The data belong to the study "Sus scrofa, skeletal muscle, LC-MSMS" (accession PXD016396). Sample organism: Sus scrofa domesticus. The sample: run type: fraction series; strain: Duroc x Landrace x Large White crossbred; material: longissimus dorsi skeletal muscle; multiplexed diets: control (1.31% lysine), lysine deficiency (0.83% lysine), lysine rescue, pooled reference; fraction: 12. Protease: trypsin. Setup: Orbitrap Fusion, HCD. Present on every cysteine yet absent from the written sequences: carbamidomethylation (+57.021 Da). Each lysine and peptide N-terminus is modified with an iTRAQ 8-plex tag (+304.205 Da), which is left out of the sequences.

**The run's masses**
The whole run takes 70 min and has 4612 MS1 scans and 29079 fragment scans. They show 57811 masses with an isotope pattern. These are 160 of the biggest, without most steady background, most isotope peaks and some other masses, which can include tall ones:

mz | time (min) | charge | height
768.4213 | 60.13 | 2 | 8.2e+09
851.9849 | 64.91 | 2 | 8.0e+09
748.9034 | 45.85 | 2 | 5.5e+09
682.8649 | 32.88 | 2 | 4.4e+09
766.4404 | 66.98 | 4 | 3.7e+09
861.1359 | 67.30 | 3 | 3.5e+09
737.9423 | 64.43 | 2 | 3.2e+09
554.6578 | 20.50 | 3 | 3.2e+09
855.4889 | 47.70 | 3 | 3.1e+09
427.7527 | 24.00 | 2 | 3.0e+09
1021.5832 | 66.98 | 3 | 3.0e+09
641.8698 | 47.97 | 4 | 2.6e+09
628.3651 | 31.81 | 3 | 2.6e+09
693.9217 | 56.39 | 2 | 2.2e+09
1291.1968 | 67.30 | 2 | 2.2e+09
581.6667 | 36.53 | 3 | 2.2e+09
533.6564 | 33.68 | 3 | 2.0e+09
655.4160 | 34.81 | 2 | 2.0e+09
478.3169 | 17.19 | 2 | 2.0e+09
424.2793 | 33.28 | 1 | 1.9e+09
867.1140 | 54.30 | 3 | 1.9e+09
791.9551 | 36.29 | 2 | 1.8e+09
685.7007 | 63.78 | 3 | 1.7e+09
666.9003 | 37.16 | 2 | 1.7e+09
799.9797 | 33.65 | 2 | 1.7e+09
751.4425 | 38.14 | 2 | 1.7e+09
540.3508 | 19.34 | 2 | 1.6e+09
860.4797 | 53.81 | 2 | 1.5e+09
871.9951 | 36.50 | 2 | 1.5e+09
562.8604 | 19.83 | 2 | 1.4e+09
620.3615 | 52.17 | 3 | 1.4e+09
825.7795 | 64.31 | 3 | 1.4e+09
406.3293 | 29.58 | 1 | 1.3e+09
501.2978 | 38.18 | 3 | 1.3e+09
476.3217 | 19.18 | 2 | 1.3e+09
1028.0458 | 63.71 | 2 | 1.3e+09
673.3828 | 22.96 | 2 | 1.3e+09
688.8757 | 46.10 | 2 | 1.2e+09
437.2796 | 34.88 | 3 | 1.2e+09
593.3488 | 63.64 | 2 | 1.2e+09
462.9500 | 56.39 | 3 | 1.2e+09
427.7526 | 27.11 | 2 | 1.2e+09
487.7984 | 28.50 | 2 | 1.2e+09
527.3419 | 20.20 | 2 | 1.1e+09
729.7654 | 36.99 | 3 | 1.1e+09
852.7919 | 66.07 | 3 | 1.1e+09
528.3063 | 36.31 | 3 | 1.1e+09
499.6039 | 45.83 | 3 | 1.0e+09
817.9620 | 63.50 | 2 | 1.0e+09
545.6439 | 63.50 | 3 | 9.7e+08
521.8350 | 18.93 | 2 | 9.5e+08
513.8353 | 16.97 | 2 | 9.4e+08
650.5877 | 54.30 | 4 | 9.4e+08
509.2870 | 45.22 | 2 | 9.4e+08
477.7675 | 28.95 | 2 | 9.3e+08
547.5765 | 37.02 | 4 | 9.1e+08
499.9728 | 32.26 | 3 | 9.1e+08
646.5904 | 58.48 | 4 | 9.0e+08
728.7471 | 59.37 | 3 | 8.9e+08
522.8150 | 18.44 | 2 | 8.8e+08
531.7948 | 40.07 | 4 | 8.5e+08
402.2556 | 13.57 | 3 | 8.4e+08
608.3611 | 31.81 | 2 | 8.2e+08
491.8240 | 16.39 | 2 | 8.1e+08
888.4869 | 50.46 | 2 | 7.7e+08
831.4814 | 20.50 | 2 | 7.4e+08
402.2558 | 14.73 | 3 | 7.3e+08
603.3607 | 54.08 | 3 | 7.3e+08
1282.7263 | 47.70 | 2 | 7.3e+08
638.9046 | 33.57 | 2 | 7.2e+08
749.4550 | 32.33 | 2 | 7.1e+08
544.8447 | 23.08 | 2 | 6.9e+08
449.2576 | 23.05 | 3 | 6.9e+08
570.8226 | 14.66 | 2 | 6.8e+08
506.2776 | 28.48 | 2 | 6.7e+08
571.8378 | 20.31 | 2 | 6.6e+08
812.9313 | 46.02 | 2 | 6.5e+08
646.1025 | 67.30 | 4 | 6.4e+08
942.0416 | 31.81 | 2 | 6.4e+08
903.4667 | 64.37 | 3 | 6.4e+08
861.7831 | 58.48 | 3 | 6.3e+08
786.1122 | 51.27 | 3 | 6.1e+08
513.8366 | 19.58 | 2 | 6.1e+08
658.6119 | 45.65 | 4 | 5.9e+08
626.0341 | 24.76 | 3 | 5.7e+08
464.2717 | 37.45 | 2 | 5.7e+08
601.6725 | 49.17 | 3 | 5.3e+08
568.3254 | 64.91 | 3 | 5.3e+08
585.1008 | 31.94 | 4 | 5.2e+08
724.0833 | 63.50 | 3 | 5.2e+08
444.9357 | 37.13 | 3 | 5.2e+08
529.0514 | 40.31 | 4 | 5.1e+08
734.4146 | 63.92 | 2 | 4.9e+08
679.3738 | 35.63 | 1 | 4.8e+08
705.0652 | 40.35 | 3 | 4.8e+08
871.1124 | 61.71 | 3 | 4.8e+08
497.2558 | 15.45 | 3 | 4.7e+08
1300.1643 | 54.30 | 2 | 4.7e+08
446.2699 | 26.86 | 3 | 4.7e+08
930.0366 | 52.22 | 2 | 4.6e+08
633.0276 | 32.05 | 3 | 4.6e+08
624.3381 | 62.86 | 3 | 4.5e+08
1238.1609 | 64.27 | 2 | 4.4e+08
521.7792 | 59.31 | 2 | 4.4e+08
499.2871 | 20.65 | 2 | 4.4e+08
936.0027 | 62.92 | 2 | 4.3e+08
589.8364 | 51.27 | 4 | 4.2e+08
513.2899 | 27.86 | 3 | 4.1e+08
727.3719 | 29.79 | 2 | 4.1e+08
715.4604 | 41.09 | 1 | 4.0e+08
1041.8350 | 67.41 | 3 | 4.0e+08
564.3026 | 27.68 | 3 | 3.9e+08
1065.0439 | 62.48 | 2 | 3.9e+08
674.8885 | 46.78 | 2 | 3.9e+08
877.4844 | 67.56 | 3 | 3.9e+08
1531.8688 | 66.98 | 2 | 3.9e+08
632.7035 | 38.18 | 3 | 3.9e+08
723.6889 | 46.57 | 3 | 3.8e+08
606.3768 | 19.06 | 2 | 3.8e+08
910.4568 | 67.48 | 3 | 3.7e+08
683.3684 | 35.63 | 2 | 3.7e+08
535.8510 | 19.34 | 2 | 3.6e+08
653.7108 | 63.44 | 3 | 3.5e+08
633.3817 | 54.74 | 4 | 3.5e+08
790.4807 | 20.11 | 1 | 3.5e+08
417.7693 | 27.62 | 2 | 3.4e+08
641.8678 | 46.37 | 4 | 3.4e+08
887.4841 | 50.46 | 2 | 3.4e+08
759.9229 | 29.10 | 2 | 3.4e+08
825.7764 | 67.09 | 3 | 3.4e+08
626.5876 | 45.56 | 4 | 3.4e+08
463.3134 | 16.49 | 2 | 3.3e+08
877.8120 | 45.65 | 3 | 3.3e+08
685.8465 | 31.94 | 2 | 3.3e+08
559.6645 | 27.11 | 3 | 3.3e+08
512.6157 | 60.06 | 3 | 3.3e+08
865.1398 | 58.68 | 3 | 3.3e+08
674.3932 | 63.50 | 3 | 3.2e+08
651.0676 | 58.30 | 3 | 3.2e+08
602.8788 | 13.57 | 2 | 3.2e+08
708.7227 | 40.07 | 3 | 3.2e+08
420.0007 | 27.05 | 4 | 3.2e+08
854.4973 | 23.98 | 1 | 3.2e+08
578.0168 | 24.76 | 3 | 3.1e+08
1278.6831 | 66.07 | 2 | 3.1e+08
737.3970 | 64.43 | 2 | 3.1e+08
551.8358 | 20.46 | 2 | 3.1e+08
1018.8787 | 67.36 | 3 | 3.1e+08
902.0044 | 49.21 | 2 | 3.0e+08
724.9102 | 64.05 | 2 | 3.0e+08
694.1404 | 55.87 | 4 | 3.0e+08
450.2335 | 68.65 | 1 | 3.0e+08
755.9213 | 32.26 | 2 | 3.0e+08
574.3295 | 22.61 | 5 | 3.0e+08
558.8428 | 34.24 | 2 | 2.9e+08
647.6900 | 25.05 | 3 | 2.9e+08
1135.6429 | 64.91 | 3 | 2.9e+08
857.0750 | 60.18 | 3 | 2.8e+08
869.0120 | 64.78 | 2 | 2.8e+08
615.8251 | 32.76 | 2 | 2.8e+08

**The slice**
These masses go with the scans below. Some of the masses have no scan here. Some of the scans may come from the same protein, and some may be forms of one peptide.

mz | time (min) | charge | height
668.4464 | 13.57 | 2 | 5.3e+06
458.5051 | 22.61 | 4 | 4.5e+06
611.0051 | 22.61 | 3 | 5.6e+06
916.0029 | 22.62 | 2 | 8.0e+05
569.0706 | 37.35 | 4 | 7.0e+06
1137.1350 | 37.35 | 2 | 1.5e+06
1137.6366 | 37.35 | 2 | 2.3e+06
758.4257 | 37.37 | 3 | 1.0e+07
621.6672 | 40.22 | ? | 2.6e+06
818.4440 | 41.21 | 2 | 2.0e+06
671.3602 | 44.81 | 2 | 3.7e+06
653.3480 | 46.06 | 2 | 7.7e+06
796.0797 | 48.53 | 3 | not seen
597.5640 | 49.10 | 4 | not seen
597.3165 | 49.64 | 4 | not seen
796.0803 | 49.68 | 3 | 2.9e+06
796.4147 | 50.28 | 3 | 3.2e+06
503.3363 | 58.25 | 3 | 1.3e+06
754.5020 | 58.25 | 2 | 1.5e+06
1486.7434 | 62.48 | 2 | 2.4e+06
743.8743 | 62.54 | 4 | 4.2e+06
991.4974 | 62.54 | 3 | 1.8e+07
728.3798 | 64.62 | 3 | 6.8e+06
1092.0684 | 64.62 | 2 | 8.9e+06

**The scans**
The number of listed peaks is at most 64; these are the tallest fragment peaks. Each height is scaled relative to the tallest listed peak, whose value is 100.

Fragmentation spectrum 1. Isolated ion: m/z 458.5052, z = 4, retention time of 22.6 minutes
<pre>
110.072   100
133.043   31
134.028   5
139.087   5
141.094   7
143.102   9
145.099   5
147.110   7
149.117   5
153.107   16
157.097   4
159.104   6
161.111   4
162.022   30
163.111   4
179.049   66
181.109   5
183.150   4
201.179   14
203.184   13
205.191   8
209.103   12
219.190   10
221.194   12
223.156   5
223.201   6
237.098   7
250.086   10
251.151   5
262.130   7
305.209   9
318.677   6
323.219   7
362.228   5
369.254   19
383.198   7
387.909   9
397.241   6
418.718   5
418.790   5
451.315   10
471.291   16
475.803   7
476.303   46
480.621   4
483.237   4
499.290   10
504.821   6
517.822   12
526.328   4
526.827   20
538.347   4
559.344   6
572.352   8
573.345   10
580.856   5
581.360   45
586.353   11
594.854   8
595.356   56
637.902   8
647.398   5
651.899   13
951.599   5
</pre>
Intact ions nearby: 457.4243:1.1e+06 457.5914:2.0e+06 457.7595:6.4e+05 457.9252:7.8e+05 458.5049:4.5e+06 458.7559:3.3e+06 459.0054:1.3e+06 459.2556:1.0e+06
Putative peptide: KVDTHIHAAAC [very strong, 99%]
What each peak is:
* 110.072 = Imm-H
* 133.043 = Imm-C(cam)
* 179.049 = y1
* 181.109 = int(HA-CO)
* 209.103 = int(HA)
* 250.086 = y2
* 305.209 = cleaved tag
* 369.254 = b1^2+
* 397.241 = b5^3+
* 418.790 = b2^2+
* 476.303 = b3^2+
* 480.621 = b7^3+
* 517.822 = b4-H2O^2+
* 526.827 = b4^2+
* 586.353 = b5-H2O^2+
* 595.356 = b5^2+
* 651.899 = b6^2+
* 951.599 = b3

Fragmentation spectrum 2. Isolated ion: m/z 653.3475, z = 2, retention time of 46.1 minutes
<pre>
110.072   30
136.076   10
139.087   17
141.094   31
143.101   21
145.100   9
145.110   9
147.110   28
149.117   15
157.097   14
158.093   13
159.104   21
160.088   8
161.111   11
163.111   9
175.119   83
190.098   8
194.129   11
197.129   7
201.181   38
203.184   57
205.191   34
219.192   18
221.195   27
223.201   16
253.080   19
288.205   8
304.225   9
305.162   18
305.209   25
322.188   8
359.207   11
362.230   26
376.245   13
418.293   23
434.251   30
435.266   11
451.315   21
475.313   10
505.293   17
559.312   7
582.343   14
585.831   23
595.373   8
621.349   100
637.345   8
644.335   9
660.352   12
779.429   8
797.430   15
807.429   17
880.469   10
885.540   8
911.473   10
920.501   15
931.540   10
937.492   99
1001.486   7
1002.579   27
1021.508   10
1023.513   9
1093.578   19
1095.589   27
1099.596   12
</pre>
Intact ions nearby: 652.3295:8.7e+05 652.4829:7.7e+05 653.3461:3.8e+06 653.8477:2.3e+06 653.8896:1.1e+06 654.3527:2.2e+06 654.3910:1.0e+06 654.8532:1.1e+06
Putative peptide: GM[Oxidation]NTFLFR [very strong, 99%]
What each peak is:
* 158.093 = y1-NH3
* 175.119 = y1
* 305.162 = y2-NH3
* 322.188 = y2
* 362.230 = b1
* 435.266 = y3
* 559.312 = b3-CH4SO
* 582.343 = y4
* 621.349 = parent-CH4SO^2+
* 644.335 = parent-H2O^2+
* 779.429 = y6-H2O
* 797.430 = y6
* 807.429 = b5-CH4SO
* 880.469 = y7-CH4SO

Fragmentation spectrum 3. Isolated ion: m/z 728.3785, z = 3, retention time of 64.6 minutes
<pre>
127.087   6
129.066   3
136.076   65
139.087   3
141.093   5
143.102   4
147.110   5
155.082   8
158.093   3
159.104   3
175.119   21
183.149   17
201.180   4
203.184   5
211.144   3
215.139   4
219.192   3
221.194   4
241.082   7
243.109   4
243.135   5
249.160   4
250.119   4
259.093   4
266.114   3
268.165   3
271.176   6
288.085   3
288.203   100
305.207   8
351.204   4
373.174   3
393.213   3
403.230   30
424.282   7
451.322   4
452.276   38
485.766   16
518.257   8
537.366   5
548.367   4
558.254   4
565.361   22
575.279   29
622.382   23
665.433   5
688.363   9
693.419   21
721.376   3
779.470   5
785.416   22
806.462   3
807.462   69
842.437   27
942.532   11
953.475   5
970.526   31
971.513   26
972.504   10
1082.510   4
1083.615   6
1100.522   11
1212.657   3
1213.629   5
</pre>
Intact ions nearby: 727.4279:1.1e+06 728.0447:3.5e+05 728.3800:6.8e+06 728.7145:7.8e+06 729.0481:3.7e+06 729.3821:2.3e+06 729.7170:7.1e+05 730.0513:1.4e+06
Putative peptide: FLGANYLEEGPIGN[Deamidated]DIR [very strong, 99%]
What each peak is:
* 127.087 = int(GP-CO)
* 129.066 = int(GA)
* 136.076 = Imm-Y
* 155.082 = int(GP)
* 158.093 = y1-NH3
* 175.119 = y1
* 183.149 = int(PI-CO)
* 211.144 = int(PI)
* 215.139 = int(LE-CO)
* 241.082 = int(EE-H2O)
* 243.109 = int(GAN)
* 243.135 = int(LE)
* 259.093 = int(EE)
* 268.165 = int(GPI)
* 271.176 = y2-NH3
* 288.085 = int(GN[Deamidated]D)
* 288.203 = y2
* 393.213 = y7^2+
* 403.230 = y3
* 424.282 = a1
* 452.276 = b1
* 518.257 = y4
* 537.366 = a2
* 558.254 = y5-NH3
* 565.361 = b2
* 575.279 = y5
* 622.382 = b3
* 665.433 = a4
* 688.363 = y6
* 693.419 = b4
* 779.470 = a5
* 785.416 = y7
* 807.462 = b5
* 842.437 = y8
* 942.532 = a6
* 953.475 = y9-H2O
* 970.526 = b6
* 1082.510 = y10-H2O
* 1083.615 = b7
* 1100.522 = y10
* 1212.657 = b8

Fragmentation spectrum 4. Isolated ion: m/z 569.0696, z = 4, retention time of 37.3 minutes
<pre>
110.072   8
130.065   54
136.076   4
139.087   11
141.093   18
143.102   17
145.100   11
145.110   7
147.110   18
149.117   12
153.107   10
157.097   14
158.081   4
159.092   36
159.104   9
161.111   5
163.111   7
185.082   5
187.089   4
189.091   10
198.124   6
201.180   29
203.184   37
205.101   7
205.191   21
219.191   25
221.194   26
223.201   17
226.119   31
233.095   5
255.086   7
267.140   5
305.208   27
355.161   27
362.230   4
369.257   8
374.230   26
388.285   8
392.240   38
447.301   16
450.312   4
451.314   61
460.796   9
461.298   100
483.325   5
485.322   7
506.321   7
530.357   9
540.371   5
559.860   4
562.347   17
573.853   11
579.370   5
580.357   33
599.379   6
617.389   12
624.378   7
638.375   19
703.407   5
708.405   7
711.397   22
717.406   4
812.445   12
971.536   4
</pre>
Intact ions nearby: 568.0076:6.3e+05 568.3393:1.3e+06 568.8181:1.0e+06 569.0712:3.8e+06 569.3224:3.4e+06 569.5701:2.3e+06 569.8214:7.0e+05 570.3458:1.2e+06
Putative peptide: SPKPQEWTMEK [very strong, 99%]
What each peak is:
* 159.092 = Imm-W
* 305.208 = cleaved tag
* 355.161 = int(PQE)
* 392.240 = b1
* 451.314 = y1
* 461.298 = b3^2+
* 562.347 = y2-H2O
* 573.853 = b5^2+
* 580.357 = y2
* 638.375 = b6^2+
* 711.397 = y3
* 812.445 = y4

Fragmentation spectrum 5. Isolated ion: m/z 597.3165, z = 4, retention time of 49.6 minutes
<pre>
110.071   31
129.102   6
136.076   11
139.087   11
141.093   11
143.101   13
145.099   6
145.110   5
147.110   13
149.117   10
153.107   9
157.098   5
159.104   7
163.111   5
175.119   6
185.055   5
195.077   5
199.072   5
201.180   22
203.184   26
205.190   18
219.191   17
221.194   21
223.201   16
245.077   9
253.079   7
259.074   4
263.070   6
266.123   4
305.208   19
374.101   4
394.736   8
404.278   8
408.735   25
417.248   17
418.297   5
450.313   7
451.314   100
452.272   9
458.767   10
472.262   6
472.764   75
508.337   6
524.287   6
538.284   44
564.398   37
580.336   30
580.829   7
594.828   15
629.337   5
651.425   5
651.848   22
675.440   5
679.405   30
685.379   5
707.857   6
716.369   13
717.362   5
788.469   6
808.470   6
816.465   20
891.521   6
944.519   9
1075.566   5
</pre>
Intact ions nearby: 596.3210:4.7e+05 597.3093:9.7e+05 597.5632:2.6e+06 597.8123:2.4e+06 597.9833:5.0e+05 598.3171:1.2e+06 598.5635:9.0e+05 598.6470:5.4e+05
Putative peptide: FQVHQMLNEM[Oxidation]DELK [very strong, 99%]
What each peak is:
* 110.071 = Imm-H
* 245.077 = int(DE)
* 263.070 = int(M[Oxidation]D)
* 266.123 = int(HQ)
* 408.735 = b4^2+
* 451.314 = y1
* 472.764 = b5^2+
* 538.284 = b6^2+
* 564.398 = y2
* 580.336 = b2
* 594.828 = b7^2+
* 651.848 = b8^2+
* 679.405 = b3
* 707.857 = b9-NH3^2+
* 716.369 = b9^2+
* 788.469 = a4
* 808.470 = y4
* 816.465 = b4
* 944.519 = b5
* 1075.566 = b6

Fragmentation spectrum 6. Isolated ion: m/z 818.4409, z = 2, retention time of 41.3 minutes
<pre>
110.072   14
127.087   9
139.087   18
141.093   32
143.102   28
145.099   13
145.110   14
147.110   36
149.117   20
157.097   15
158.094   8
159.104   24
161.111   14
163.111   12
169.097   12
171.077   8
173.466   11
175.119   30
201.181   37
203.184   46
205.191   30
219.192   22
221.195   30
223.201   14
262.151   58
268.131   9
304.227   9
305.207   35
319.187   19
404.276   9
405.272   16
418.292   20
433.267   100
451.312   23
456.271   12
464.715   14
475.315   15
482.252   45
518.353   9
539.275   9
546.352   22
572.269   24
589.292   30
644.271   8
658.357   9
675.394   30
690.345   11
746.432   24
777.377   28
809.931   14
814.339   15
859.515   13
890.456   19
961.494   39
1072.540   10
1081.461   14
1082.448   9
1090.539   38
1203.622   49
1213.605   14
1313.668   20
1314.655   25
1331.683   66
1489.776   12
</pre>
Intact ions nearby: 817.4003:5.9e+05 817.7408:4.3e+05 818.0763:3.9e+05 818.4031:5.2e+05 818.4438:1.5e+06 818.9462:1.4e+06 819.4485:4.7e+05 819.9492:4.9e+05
Putative peptide: QLEALSTPTESR [very strong, 99%]
What each peak is:
* 158.094 = y1-NH3
* 175.119 = y1
* 262.151 = y2
* 405.272 = a1
* 433.267 = b1
* 518.353 = a2
* 546.352 = b2
* 572.269 = y5-NH3
* 589.292 = y5
* 675.394 = b3
* 690.345 = y6
* 746.432 = b4
* 777.377 = y7
* 809.931 = parent-NH3^2+
* 859.515 = b5
* 890.456 = y8
* 961.494 = y9
* 1072.540 = y10-H2O
* 1090.539 = y10
* 1203.622 = y11

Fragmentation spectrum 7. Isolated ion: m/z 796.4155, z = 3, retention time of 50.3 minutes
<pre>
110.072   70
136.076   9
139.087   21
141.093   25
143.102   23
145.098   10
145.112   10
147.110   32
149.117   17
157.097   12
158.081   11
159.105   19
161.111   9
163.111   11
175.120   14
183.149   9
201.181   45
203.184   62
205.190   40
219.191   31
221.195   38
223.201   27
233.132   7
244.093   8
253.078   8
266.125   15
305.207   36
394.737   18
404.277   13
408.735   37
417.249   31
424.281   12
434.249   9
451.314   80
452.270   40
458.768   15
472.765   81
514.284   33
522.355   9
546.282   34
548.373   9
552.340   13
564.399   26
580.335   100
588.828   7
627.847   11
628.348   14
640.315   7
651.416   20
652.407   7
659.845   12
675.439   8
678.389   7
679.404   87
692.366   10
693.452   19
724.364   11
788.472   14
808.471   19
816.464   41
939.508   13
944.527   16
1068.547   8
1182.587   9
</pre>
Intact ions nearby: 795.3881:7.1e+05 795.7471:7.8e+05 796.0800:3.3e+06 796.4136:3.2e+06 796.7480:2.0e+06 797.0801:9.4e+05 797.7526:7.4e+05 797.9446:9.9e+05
Putative peptide: FQVHQM[Oxidation]LNEMDELK via the M+1 peak [very strong, 99%]
What each peak is:
* 110.072 = Imm-H
* 244.093 = int(NE)
* 266.125 = int(HQ)
* 408.735 = b4^2+
* 424.281 = a1
* 451.314 = y1
* 472.765 = b5^2+
* 546.282 = b6^2+
* 552.340 = a2
* 564.399 = y2
* 580.335 = b2
* 651.416 = a3
* 659.845 = b8^2+
* 675.439 = y3-H2O
* 679.404 = b3
* 724.364 = b9^2+
* 788.472 = a4
* 808.471 = y4
* 816.464 = b4
* 939.508 = y5
* 944.527 = b5
* 1068.547 = y6
* 1182.587 = y7

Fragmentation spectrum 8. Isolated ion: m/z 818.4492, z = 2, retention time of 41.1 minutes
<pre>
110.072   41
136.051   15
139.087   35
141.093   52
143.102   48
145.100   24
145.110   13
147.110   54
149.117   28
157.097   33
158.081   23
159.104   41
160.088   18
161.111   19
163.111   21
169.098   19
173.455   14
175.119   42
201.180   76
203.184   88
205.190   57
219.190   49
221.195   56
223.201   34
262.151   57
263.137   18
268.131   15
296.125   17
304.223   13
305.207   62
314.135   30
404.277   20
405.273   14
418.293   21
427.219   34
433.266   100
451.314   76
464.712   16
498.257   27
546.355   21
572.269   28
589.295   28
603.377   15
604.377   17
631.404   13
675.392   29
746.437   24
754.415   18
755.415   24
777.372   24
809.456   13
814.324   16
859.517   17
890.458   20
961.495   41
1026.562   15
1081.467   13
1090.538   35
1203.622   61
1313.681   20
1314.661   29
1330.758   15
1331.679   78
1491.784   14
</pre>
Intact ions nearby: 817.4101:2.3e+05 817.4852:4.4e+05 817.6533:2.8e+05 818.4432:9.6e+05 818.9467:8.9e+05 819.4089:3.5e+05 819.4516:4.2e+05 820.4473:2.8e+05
Same precursor as scan 6 and at about the same time. The peaks in common include that scan's y1, y2, y5, y7, y8, y9, y10 and y11.
Putative peptide: QLEALSTPTESR [very strong, 99%]
What each peak is:
* 175.119 = y1
* 262.151 = y2
* 405.273 = a1
* 433.266 = b1
* 546.355 = b2
* 572.269 = y5-NH3
* 589.295 = y5
* 675.392 = b3
* 746.437 = b4
* 777.372 = y7
* 859.517 = b5
* 890.458 = y8
* 961.495 = y9
* 1090.538 = y10
* 1203.622 = y11

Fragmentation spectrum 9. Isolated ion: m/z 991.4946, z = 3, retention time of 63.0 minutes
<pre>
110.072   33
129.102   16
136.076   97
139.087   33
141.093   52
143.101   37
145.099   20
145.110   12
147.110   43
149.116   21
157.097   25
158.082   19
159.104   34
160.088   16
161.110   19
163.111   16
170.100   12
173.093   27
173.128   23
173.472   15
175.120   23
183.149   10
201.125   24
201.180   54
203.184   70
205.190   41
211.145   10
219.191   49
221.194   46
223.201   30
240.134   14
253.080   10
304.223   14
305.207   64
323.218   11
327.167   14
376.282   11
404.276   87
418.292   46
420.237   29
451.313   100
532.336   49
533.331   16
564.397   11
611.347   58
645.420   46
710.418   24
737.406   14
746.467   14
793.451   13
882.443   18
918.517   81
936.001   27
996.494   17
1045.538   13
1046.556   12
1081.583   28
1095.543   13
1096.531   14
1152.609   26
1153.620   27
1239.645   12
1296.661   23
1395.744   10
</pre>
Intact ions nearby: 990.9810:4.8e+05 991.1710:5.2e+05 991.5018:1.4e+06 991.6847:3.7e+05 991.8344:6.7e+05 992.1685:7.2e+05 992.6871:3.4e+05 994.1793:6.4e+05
Putative peptide: VQITGDYASGVTVEDFEM[Oxidation]VCK [very strong, 99%]
What each peak is:
* 136.076 = Imm-Y
* 376.282 = a1
* 404.276 = b1
* 451.313 = y1
* 532.336 = b2
* 611.347 = y2
* 645.420 = b3
* 710.418 = y3
* 746.467 = b4
* 793.451 = y4-CH4SO
* 918.517 = b6
* 1081.583 = b7
* 1152.609 = b8
* 1153.620 = b8 M+1
* 1239.645 = b9
* 1296.661 = b10
* 1395.744 = b11

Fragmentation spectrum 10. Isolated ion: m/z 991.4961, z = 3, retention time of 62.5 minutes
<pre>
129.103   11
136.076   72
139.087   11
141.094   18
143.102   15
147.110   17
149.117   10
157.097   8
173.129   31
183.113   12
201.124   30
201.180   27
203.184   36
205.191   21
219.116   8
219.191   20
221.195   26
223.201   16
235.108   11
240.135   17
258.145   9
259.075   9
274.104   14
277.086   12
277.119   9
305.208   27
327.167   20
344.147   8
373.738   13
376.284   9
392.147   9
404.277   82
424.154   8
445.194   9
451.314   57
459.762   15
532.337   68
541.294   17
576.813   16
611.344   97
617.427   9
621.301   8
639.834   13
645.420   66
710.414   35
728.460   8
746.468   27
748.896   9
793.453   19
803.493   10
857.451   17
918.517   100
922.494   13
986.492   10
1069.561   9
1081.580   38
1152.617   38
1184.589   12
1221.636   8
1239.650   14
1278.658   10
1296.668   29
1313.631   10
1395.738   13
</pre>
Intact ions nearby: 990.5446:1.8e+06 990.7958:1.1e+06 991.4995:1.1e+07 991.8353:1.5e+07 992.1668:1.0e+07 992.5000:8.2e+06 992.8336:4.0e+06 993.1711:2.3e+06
The same precursor as scan 9. The peaks in common include scan 9's b7, b8, b9, b10, b11, y1, y2 and y3.
Putative peptide: VQITGDYASGVTVEDFEM[Oxidation]VCK [very strong, 99%]
What each peak is:
* 129.103 = int(GV-CO)
* 136.076 = Imm-Y
* 157.097 = int(GV)
* 173.129 = int(VT-CO)
* 183.113 = int(VT-H2O)
* 201.124 = int(VT)
* 235.108 = int(YA)
* 240.135 = int(GVT-H2O)
* 258.145 = int(GVT)
* 259.075 = int(EM[Oxidation]-H2O)
* 274.104 = int(TGD)
* 277.086 = int(EM[Oxidation])
* 277.119 = int(FE)
* 344.147 = int(VED)
* 376.284 = a1
* 392.147 = int(EDF)
* 404.277 = b1
* 424.154 = int(FEM[Oxidation])
* 445.194 = int(TVED)
* 451.314 = y1
* 532.337 = b2
* 611.344 = y2
* 617.427 = a3
* 645.420 = b3
* 710.414 = y3
* 728.460 = b4-H2O
* 746.468 = b4
* 793.453 = y4-CH4SO
* 803.493 = b5
* 857.451 = y4
* 918.517 = b6
* 922.494 = y5-CH4SO
* 986.492 = y5
* 1069.561 = y6-CH4SO
* 1081.580 = b7
* 1152.617 = b8
* 1184.589 = y7-CH4SO
* 1221.636 = b9-H2O
* 1239.650 = b9
* 1278.658 = b10-H2O
* 1296.668 = b10
* 1313.631 = y8-CH4SO
* 1395.738 = b11

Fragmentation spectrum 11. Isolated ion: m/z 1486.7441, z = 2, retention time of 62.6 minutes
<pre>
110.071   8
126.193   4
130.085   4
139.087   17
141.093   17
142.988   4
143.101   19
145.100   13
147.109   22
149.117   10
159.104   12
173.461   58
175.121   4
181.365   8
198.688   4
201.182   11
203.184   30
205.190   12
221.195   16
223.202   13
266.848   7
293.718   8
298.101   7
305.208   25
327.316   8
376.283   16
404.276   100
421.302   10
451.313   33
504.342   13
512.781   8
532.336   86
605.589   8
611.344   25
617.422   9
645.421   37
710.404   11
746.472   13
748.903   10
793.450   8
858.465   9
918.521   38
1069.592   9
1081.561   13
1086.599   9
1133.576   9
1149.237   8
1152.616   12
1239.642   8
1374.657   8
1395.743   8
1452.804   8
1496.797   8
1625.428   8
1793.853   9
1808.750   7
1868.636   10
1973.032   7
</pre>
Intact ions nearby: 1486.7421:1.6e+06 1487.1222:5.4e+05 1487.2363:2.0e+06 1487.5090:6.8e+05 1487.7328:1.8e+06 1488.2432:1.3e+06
The same neutral mass as scan 10, at another charge and at about the same time. Shared peaks include scan 10's b4, b6, b8, b9, b11, y1, y2 and y3.
Putative peptide: VQITGDYASGVTVEDFEM[Oxidation]VCK [very strong, 99%]
What each peak is:
* 376.283 = a1
* 404.276 = b1
* 451.313 = y1
* 504.342 = a2
* 532.336 = b2
* 611.344 = y2
* 617.422 = a3
* 645.421 = b3
* 710.404 = y3
* 746.472 = b4
* 793.450 = y4-CH4SO
* 918.521 = b6
* 1133.576 = y6
* 1152.616 = b8
* 1239.642 = b9
* 1395.743 = b11
* 1496.797 = b12

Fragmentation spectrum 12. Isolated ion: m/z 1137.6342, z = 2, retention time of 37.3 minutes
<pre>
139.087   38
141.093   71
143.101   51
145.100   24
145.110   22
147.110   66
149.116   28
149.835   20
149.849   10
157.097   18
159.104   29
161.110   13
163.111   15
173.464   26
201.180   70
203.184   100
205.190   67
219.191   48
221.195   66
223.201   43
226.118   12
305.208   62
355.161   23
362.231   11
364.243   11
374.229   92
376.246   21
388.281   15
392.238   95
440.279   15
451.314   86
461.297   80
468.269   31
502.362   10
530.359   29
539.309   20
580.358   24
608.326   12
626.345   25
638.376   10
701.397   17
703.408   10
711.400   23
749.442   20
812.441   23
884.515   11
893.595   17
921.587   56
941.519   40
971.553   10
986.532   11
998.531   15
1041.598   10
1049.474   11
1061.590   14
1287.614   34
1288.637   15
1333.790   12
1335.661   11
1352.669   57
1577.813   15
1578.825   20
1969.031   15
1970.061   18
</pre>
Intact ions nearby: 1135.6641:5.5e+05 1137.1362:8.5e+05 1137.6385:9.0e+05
Putative peptide: SPKPQEWTMEK via the M+1 peak [very strong, 99%]
What each peak is:
* 305.208 = cleaved tag
* 355.161 = int(PQE)
* 364.243 = a1
* 392.238 = b1
* 451.314 = y1
* 461.297 = a2
* 580.358 = y2
* 638.376 = b6^2+
* 711.400 = y3
* 812.441 = y4
* 893.595 = a3
* 921.587 = b3
* 941.519 = y10^2+
* 998.531 = y5
* 1335.661 = y8-NH3
* 1352.669 = y8

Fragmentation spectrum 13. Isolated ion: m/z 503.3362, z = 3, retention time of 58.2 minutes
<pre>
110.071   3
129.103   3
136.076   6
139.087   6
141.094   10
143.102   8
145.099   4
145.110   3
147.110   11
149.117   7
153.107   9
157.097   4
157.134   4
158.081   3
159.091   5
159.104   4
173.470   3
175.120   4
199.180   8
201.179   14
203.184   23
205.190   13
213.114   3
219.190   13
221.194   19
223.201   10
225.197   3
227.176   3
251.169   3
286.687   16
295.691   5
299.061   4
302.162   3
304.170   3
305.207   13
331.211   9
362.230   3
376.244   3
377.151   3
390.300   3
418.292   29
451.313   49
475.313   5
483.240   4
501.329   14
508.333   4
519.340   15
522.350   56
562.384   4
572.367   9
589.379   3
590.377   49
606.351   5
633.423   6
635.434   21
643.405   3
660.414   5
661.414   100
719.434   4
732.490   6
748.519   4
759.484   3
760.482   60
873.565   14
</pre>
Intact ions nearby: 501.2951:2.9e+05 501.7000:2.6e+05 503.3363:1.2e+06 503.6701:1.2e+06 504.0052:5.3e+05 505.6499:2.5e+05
Putative peptide: LTAAVLLAK [very strong, 99%]
What each peak is:
* 199.180 = int(LL-CO)
* 227.176 = int(LL)
* 390.300 = a1
* 418.292 = b1
* 451.313 = y1
* 501.329 = b2-H2O
* 519.340 = b2
* 522.350 = y2
* 562.384 = a3
* 572.367 = b3-H2O
* 590.377 = b3
* 633.423 = a4
* 635.434 = y3
* 643.405 = b4-H2O
* 661.414 = b4
* 732.490 = a5
* 748.519 = y4
* 760.482 = b5
* 873.565 = b6

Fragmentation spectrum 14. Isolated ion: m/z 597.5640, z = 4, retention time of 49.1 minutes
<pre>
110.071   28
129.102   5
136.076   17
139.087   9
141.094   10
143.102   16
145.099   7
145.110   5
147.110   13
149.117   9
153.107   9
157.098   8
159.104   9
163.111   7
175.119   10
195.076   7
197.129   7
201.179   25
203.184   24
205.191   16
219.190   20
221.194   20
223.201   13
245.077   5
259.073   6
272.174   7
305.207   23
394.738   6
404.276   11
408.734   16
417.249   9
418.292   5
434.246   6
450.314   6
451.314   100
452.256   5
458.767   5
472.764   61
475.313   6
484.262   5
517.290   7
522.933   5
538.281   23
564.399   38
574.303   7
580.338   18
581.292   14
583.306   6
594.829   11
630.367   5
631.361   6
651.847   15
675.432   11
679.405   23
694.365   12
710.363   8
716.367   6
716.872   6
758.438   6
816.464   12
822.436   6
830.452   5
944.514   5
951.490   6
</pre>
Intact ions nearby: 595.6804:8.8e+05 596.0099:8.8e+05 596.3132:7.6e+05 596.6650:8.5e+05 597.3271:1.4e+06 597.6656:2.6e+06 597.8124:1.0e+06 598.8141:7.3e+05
Putative peptide: FQVHQMLNEM[Oxidation]DELK via the M+1 peak [very strong, 99%]
What each peak is:
* 110.071 = Imm-H
* 245.077 = int(DE)
* 408.734 = b4^2+
* 451.314 = y1
* 472.764 = b5^2+
* 538.281 = b6^2+
* 564.399 = y2
* 580.338 = b2
* 594.829 = b7^2+
* 651.847 = b8^2+
* 675.432 = y3-H2O
* 679.405 = b3
* 716.367 = b9^2+
* 716.872 = b9^2+ M+1
* 816.464 = b4
* 944.514 = b5

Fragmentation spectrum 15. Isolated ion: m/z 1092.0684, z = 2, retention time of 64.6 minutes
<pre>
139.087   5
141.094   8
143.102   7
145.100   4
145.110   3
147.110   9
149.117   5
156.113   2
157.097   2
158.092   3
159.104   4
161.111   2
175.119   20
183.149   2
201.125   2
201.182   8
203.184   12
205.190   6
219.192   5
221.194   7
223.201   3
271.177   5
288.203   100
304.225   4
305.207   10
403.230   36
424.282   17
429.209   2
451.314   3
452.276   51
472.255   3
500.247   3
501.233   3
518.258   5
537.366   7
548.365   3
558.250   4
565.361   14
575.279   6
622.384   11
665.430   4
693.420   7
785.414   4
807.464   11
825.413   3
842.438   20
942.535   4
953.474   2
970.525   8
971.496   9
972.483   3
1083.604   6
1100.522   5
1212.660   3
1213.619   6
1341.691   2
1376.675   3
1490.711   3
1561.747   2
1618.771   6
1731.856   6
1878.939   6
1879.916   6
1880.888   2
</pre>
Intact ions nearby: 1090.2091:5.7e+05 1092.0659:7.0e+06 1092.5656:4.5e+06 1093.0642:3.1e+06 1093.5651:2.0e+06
Same neutral mass as scan 3, in a different charge state and at about the same time. Shared peaks include scan 3's y1, y2, y3, y4, y5, y7, y8 and y10.
Putative peptide: FLGANYLEEGPIGN[Deamidated]DIR [very strong, 99%]
What each peak is:
* 158.092 = y1-NH3
* 175.119 = y1
* 271.177 = y2-NH3
* 288.203 = y2
* 403.230 = y3
* 424.282 = a1
* 452.276 = b1
* 500.247 = y4-H2O
* 501.233 = y4-NH3
* 518.258 = y4
* 537.366 = a2
* 558.250 = y5-NH3
* 565.361 = b2
* 575.279 = y5
* 622.384 = b3
* 665.430 = a4
* 693.420 = b4
* 785.414 = y7
* 807.464 = b5
* 825.413 = y8-NH3
* 842.438 = y8
* 942.535 = a6
* 953.474 = y9-H2O
* 970.525 = b6
* 1083.604 = b7
* 1100.522 = y10
* 1212.660 = b8
* 1213.619 = y11
* 1341.691 = b9
* 1376.675 = y12
* 1490.711 = y13
* 1561.747 = y14
* 1618.771 = y15
* 1731.856 = y16

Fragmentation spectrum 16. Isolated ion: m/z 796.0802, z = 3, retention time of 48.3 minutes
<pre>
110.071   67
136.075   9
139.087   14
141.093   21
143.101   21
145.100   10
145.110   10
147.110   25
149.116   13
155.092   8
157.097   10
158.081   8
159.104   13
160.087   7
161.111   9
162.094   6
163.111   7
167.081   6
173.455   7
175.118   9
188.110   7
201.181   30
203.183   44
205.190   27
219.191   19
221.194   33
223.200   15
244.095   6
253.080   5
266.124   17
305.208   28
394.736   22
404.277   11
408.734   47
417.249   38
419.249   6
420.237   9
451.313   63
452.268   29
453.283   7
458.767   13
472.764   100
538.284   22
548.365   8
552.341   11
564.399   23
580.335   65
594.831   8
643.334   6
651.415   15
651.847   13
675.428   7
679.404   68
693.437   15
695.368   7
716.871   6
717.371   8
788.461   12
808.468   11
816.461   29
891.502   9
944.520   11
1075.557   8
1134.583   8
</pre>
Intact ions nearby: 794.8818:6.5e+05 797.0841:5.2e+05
Same neutral mass as scan 5, at another charge. Shared peaks include scan 5's b5^2+, b6, b6^2+, b7^2+, b8^2+, y1, y2 and y4.
Putative peptide: FQVHQMLNEM[Oxidation]DELK [very strong, 99%]
What each peak is:
* 110.071 = Imm-H
* 266.124 = int(HQ)
* 408.734 = b4^2+
* 451.313 = y1
* 472.764 = b5^2+
* 538.284 = b6^2+
* 552.341 = a2
* 564.399 = y2
* 580.335 = b2
* 594.831 = b7^2+
* 643.334 = b8-NH3^2+
* 651.415 = a3
* 651.847 = b8^2+
* 675.428 = y3-H2O
* 679.404 = b3
* 693.437 = y3
* 808.468 = y4
* 816.461 = b4
* 891.502 = y5-CH4SO
* 944.520 = b5
* 1075.557 = b6
* 1134.583 = y7-CH4SO

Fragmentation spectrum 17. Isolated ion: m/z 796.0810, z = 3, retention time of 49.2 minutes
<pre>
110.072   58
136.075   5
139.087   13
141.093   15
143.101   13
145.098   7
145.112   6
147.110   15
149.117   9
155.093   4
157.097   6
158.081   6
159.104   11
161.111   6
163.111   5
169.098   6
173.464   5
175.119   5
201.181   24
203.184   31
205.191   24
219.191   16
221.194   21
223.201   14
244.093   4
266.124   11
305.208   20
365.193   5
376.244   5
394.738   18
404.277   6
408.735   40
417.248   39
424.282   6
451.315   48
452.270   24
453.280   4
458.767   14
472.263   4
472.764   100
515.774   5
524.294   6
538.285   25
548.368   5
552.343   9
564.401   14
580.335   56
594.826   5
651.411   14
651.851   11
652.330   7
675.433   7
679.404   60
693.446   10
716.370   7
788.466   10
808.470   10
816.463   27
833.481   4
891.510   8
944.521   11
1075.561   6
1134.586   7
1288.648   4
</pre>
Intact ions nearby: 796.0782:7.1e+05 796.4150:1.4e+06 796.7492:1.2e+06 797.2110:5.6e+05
The same precursor as scan 16. Shared peaks include scan 16's b6, b6^2+, b7^2+, b8^2+, y1, y2, y3 and y4.
Putative peptide: FQVHQMLNEM[Oxidation]DELK [very strong, 99%]
What each peak is:
* 110.072 = Imm-H
* 244.093 = int(NE)
* 266.124 = int(HQ)
* 365.193 = int(QVH)
* 408.735 = b4^2+
* 424.282 = a1
* 451.315 = y1
* 472.764 = b5^2+
* 538.285 = b6^2+
* 552.343 = a2
* 564.401 = y2
* 580.335 = b2
* 594.826 = b7^2+
* 651.411 = a3
* 651.851 = b8^2+
* 675.433 = y3-H2O
* 679.404 = b3
* 693.446 = y3
* 716.370 = b9^2+
* 788.466 = a4
* 808.470 = y4
* 816.463 = b4
* 891.510 = y5-CH4SO
* 944.521 = b5
* 1075.561 = b6
* 1134.586 = y7-CH4SO

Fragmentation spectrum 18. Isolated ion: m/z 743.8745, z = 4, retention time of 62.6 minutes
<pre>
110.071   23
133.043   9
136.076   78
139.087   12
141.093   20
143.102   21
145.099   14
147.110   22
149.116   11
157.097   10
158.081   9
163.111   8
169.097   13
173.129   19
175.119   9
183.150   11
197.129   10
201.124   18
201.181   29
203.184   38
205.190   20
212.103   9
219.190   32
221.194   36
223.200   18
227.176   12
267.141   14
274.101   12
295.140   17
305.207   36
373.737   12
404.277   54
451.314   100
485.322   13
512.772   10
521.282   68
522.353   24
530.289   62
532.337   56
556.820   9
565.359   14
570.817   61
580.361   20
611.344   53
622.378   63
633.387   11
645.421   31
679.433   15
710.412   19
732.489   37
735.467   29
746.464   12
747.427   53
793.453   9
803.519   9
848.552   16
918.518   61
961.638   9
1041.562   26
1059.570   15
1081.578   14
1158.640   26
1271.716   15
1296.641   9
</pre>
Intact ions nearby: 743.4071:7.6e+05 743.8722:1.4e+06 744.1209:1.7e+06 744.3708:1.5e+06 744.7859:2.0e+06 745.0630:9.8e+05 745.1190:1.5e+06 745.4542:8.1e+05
Same neutral mass as scan 10, at another charge and at about the same time. Shared peaks include scan 10's b2, b3, b4, b6, b7, y1, y2 and y3.
Putative peptide: VQITGDYASGVTVEDFEM[Oxidation]VCK [strong, 90%]
What each peak is:
* 133.043 = Imm-C(cam)
* 136.076 = Imm-Y
* 274.101 = int(TGD)
* 404.277 = b1
* 451.314 = y1
* 532.337 = b2
* 611.344 = y2
* 645.421 = b3
* 710.412 = y3
* 746.464 = b4
* 793.453 = y4-CH4SO
* 918.518 = b6
* 1081.578 = b7

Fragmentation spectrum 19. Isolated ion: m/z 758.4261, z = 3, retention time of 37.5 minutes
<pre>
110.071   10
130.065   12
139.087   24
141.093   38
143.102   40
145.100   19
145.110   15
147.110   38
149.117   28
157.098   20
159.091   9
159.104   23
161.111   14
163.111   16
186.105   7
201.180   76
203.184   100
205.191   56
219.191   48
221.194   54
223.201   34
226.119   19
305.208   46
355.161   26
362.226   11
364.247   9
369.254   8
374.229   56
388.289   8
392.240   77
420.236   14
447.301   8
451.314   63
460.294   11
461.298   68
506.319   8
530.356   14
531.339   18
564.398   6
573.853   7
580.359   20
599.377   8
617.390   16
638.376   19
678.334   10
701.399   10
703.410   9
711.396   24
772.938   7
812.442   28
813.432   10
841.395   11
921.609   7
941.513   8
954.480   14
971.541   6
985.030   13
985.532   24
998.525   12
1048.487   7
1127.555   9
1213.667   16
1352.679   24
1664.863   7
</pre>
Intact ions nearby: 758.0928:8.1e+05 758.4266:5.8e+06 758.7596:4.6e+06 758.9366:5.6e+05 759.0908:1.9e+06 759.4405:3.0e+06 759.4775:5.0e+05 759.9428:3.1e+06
Same neutral mass as scan 4, in a different charge state and at about the same time. The peaks in common include scan 4's b1, b3^2+, b5^2+, b6^2+, y1, y2, y3 and y4.
Putative peptide: SPKPQEWTMEK [very strong, 99%]
What each peak is:
* 159.091 = Imm-W
* 305.208 = cleaved tag
* 355.161 = int(PQE)
* 364.247 = a1
* 392.240 = b1
* 451.314 = y1
* 461.298 = b3^2+
* 573.853 = b5^2+
* 580.359 = y2
* 638.376 = b6^2+
* 711.396 = y3
* 772.938 = b8-H2O^2+
* 812.442 = y4
* 941.513 = y10^2+
* 998.525 = y5
* 1127.555 = y6
* 1352.679 = y8

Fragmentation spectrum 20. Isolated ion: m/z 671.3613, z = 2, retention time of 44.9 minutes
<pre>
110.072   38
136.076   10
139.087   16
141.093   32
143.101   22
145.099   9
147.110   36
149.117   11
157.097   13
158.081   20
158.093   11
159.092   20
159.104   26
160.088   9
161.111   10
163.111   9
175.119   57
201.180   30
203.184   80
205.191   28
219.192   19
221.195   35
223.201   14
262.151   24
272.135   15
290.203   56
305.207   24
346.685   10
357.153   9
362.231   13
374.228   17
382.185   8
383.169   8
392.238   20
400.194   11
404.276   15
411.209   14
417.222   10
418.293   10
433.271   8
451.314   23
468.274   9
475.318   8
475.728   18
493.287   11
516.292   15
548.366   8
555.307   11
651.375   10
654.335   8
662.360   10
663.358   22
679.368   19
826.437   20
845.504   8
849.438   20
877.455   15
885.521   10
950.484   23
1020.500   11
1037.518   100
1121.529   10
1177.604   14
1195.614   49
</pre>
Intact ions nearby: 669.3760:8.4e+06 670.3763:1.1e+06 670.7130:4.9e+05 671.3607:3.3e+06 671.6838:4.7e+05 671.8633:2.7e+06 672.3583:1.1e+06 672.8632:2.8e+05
Putative peptide: STWFVQNR [very strong, 99%]
What each peak is:
* 158.093 = y1-NH3
* 159.092 = Imm-W
* 175.119 = y1
* 272.135 = y2-NH3
* 392.238 = b1
* 400.194 = y3-NH3
* 417.222 = y3
* 493.287 = b2
* 516.292 = y4
* 651.375 = a3
* 662.360 = parent-H2O^2+
* 663.358 = y5
* 679.368 = b3
* 826.437 = b4
* 849.438 = y6
* 950.484 = y7

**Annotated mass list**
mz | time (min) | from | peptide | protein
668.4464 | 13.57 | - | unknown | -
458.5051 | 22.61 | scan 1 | KVDTHIHAAAC | AMPD1
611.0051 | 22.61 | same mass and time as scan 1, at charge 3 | KVDTHIHAAAC | AMPD1
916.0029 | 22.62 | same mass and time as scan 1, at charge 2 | KVDTHIHAAAC | AMPD1
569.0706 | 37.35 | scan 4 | SPKPQEWTMEK | AMPD1
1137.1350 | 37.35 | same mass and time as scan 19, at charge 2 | SPKPQEWTMEK | AMPD1
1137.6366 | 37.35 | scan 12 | SPKPQEWTMEK via the M+1 peak | AMPD1
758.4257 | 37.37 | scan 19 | SPKPQEWTMEK | AMPD1
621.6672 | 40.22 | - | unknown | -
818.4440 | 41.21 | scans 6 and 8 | QLEALSTPTESR | AMPD1
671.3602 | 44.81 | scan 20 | STWFVQNR | AMPD1
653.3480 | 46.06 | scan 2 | GM[Oxidation]NTFLFR | AMPD1
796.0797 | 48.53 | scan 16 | FQVHQMLNEM[Oxidation]DELK | AMPD1
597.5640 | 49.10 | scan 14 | FQVHQMLNEM[Oxidation]DELK via the M+1 peak | AMPD1
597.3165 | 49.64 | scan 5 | FQVHQMLNEM[Oxidation]DELK | AMPD1
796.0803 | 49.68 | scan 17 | FQVHQMLNEM[Oxidation]DELK | AMPD1
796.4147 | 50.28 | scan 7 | FQVHQM[Oxidation]LNEMDELK via the M+1 peak | AMPD1
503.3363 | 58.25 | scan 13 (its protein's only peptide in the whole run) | LTAAVLLAK | PGM2L1 (rests on one peptide)
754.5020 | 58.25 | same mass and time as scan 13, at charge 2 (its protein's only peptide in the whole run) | LTAAVLLAK | PGM2L1 (rests on one peptide)
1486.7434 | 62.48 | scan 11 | VQITGDYASGVTVEDFEM[Oxidation]VCK | AMPD1
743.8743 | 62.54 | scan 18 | VQITGDYASGVTVEDFEM[Oxidation]VCK | AMPD1
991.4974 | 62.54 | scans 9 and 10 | VQITGDYASGVTVEDFEM[Oxidation]VCK | AMPD1
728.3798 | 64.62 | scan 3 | FLGANYLEEGPIGN[Deamidated]DIR | AMPD1
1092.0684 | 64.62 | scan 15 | FLGANYLEEGPIGN[Deamidated]DIR | AMPD1

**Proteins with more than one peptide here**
- Scans 1, 2, 3, 4, 5, 6, 7, 8, 9, 10, 11, 12, 14, 15, 16, 17, 18, 19 and 20: 8 peptides of AMP deaminase (AMPD1, A0A8D1MIJ2). These scans cover residues 89-100, 147-167, 300-313, 328-338, 469-476, 556-566, 592-599 and 729-745 of its 776 residues.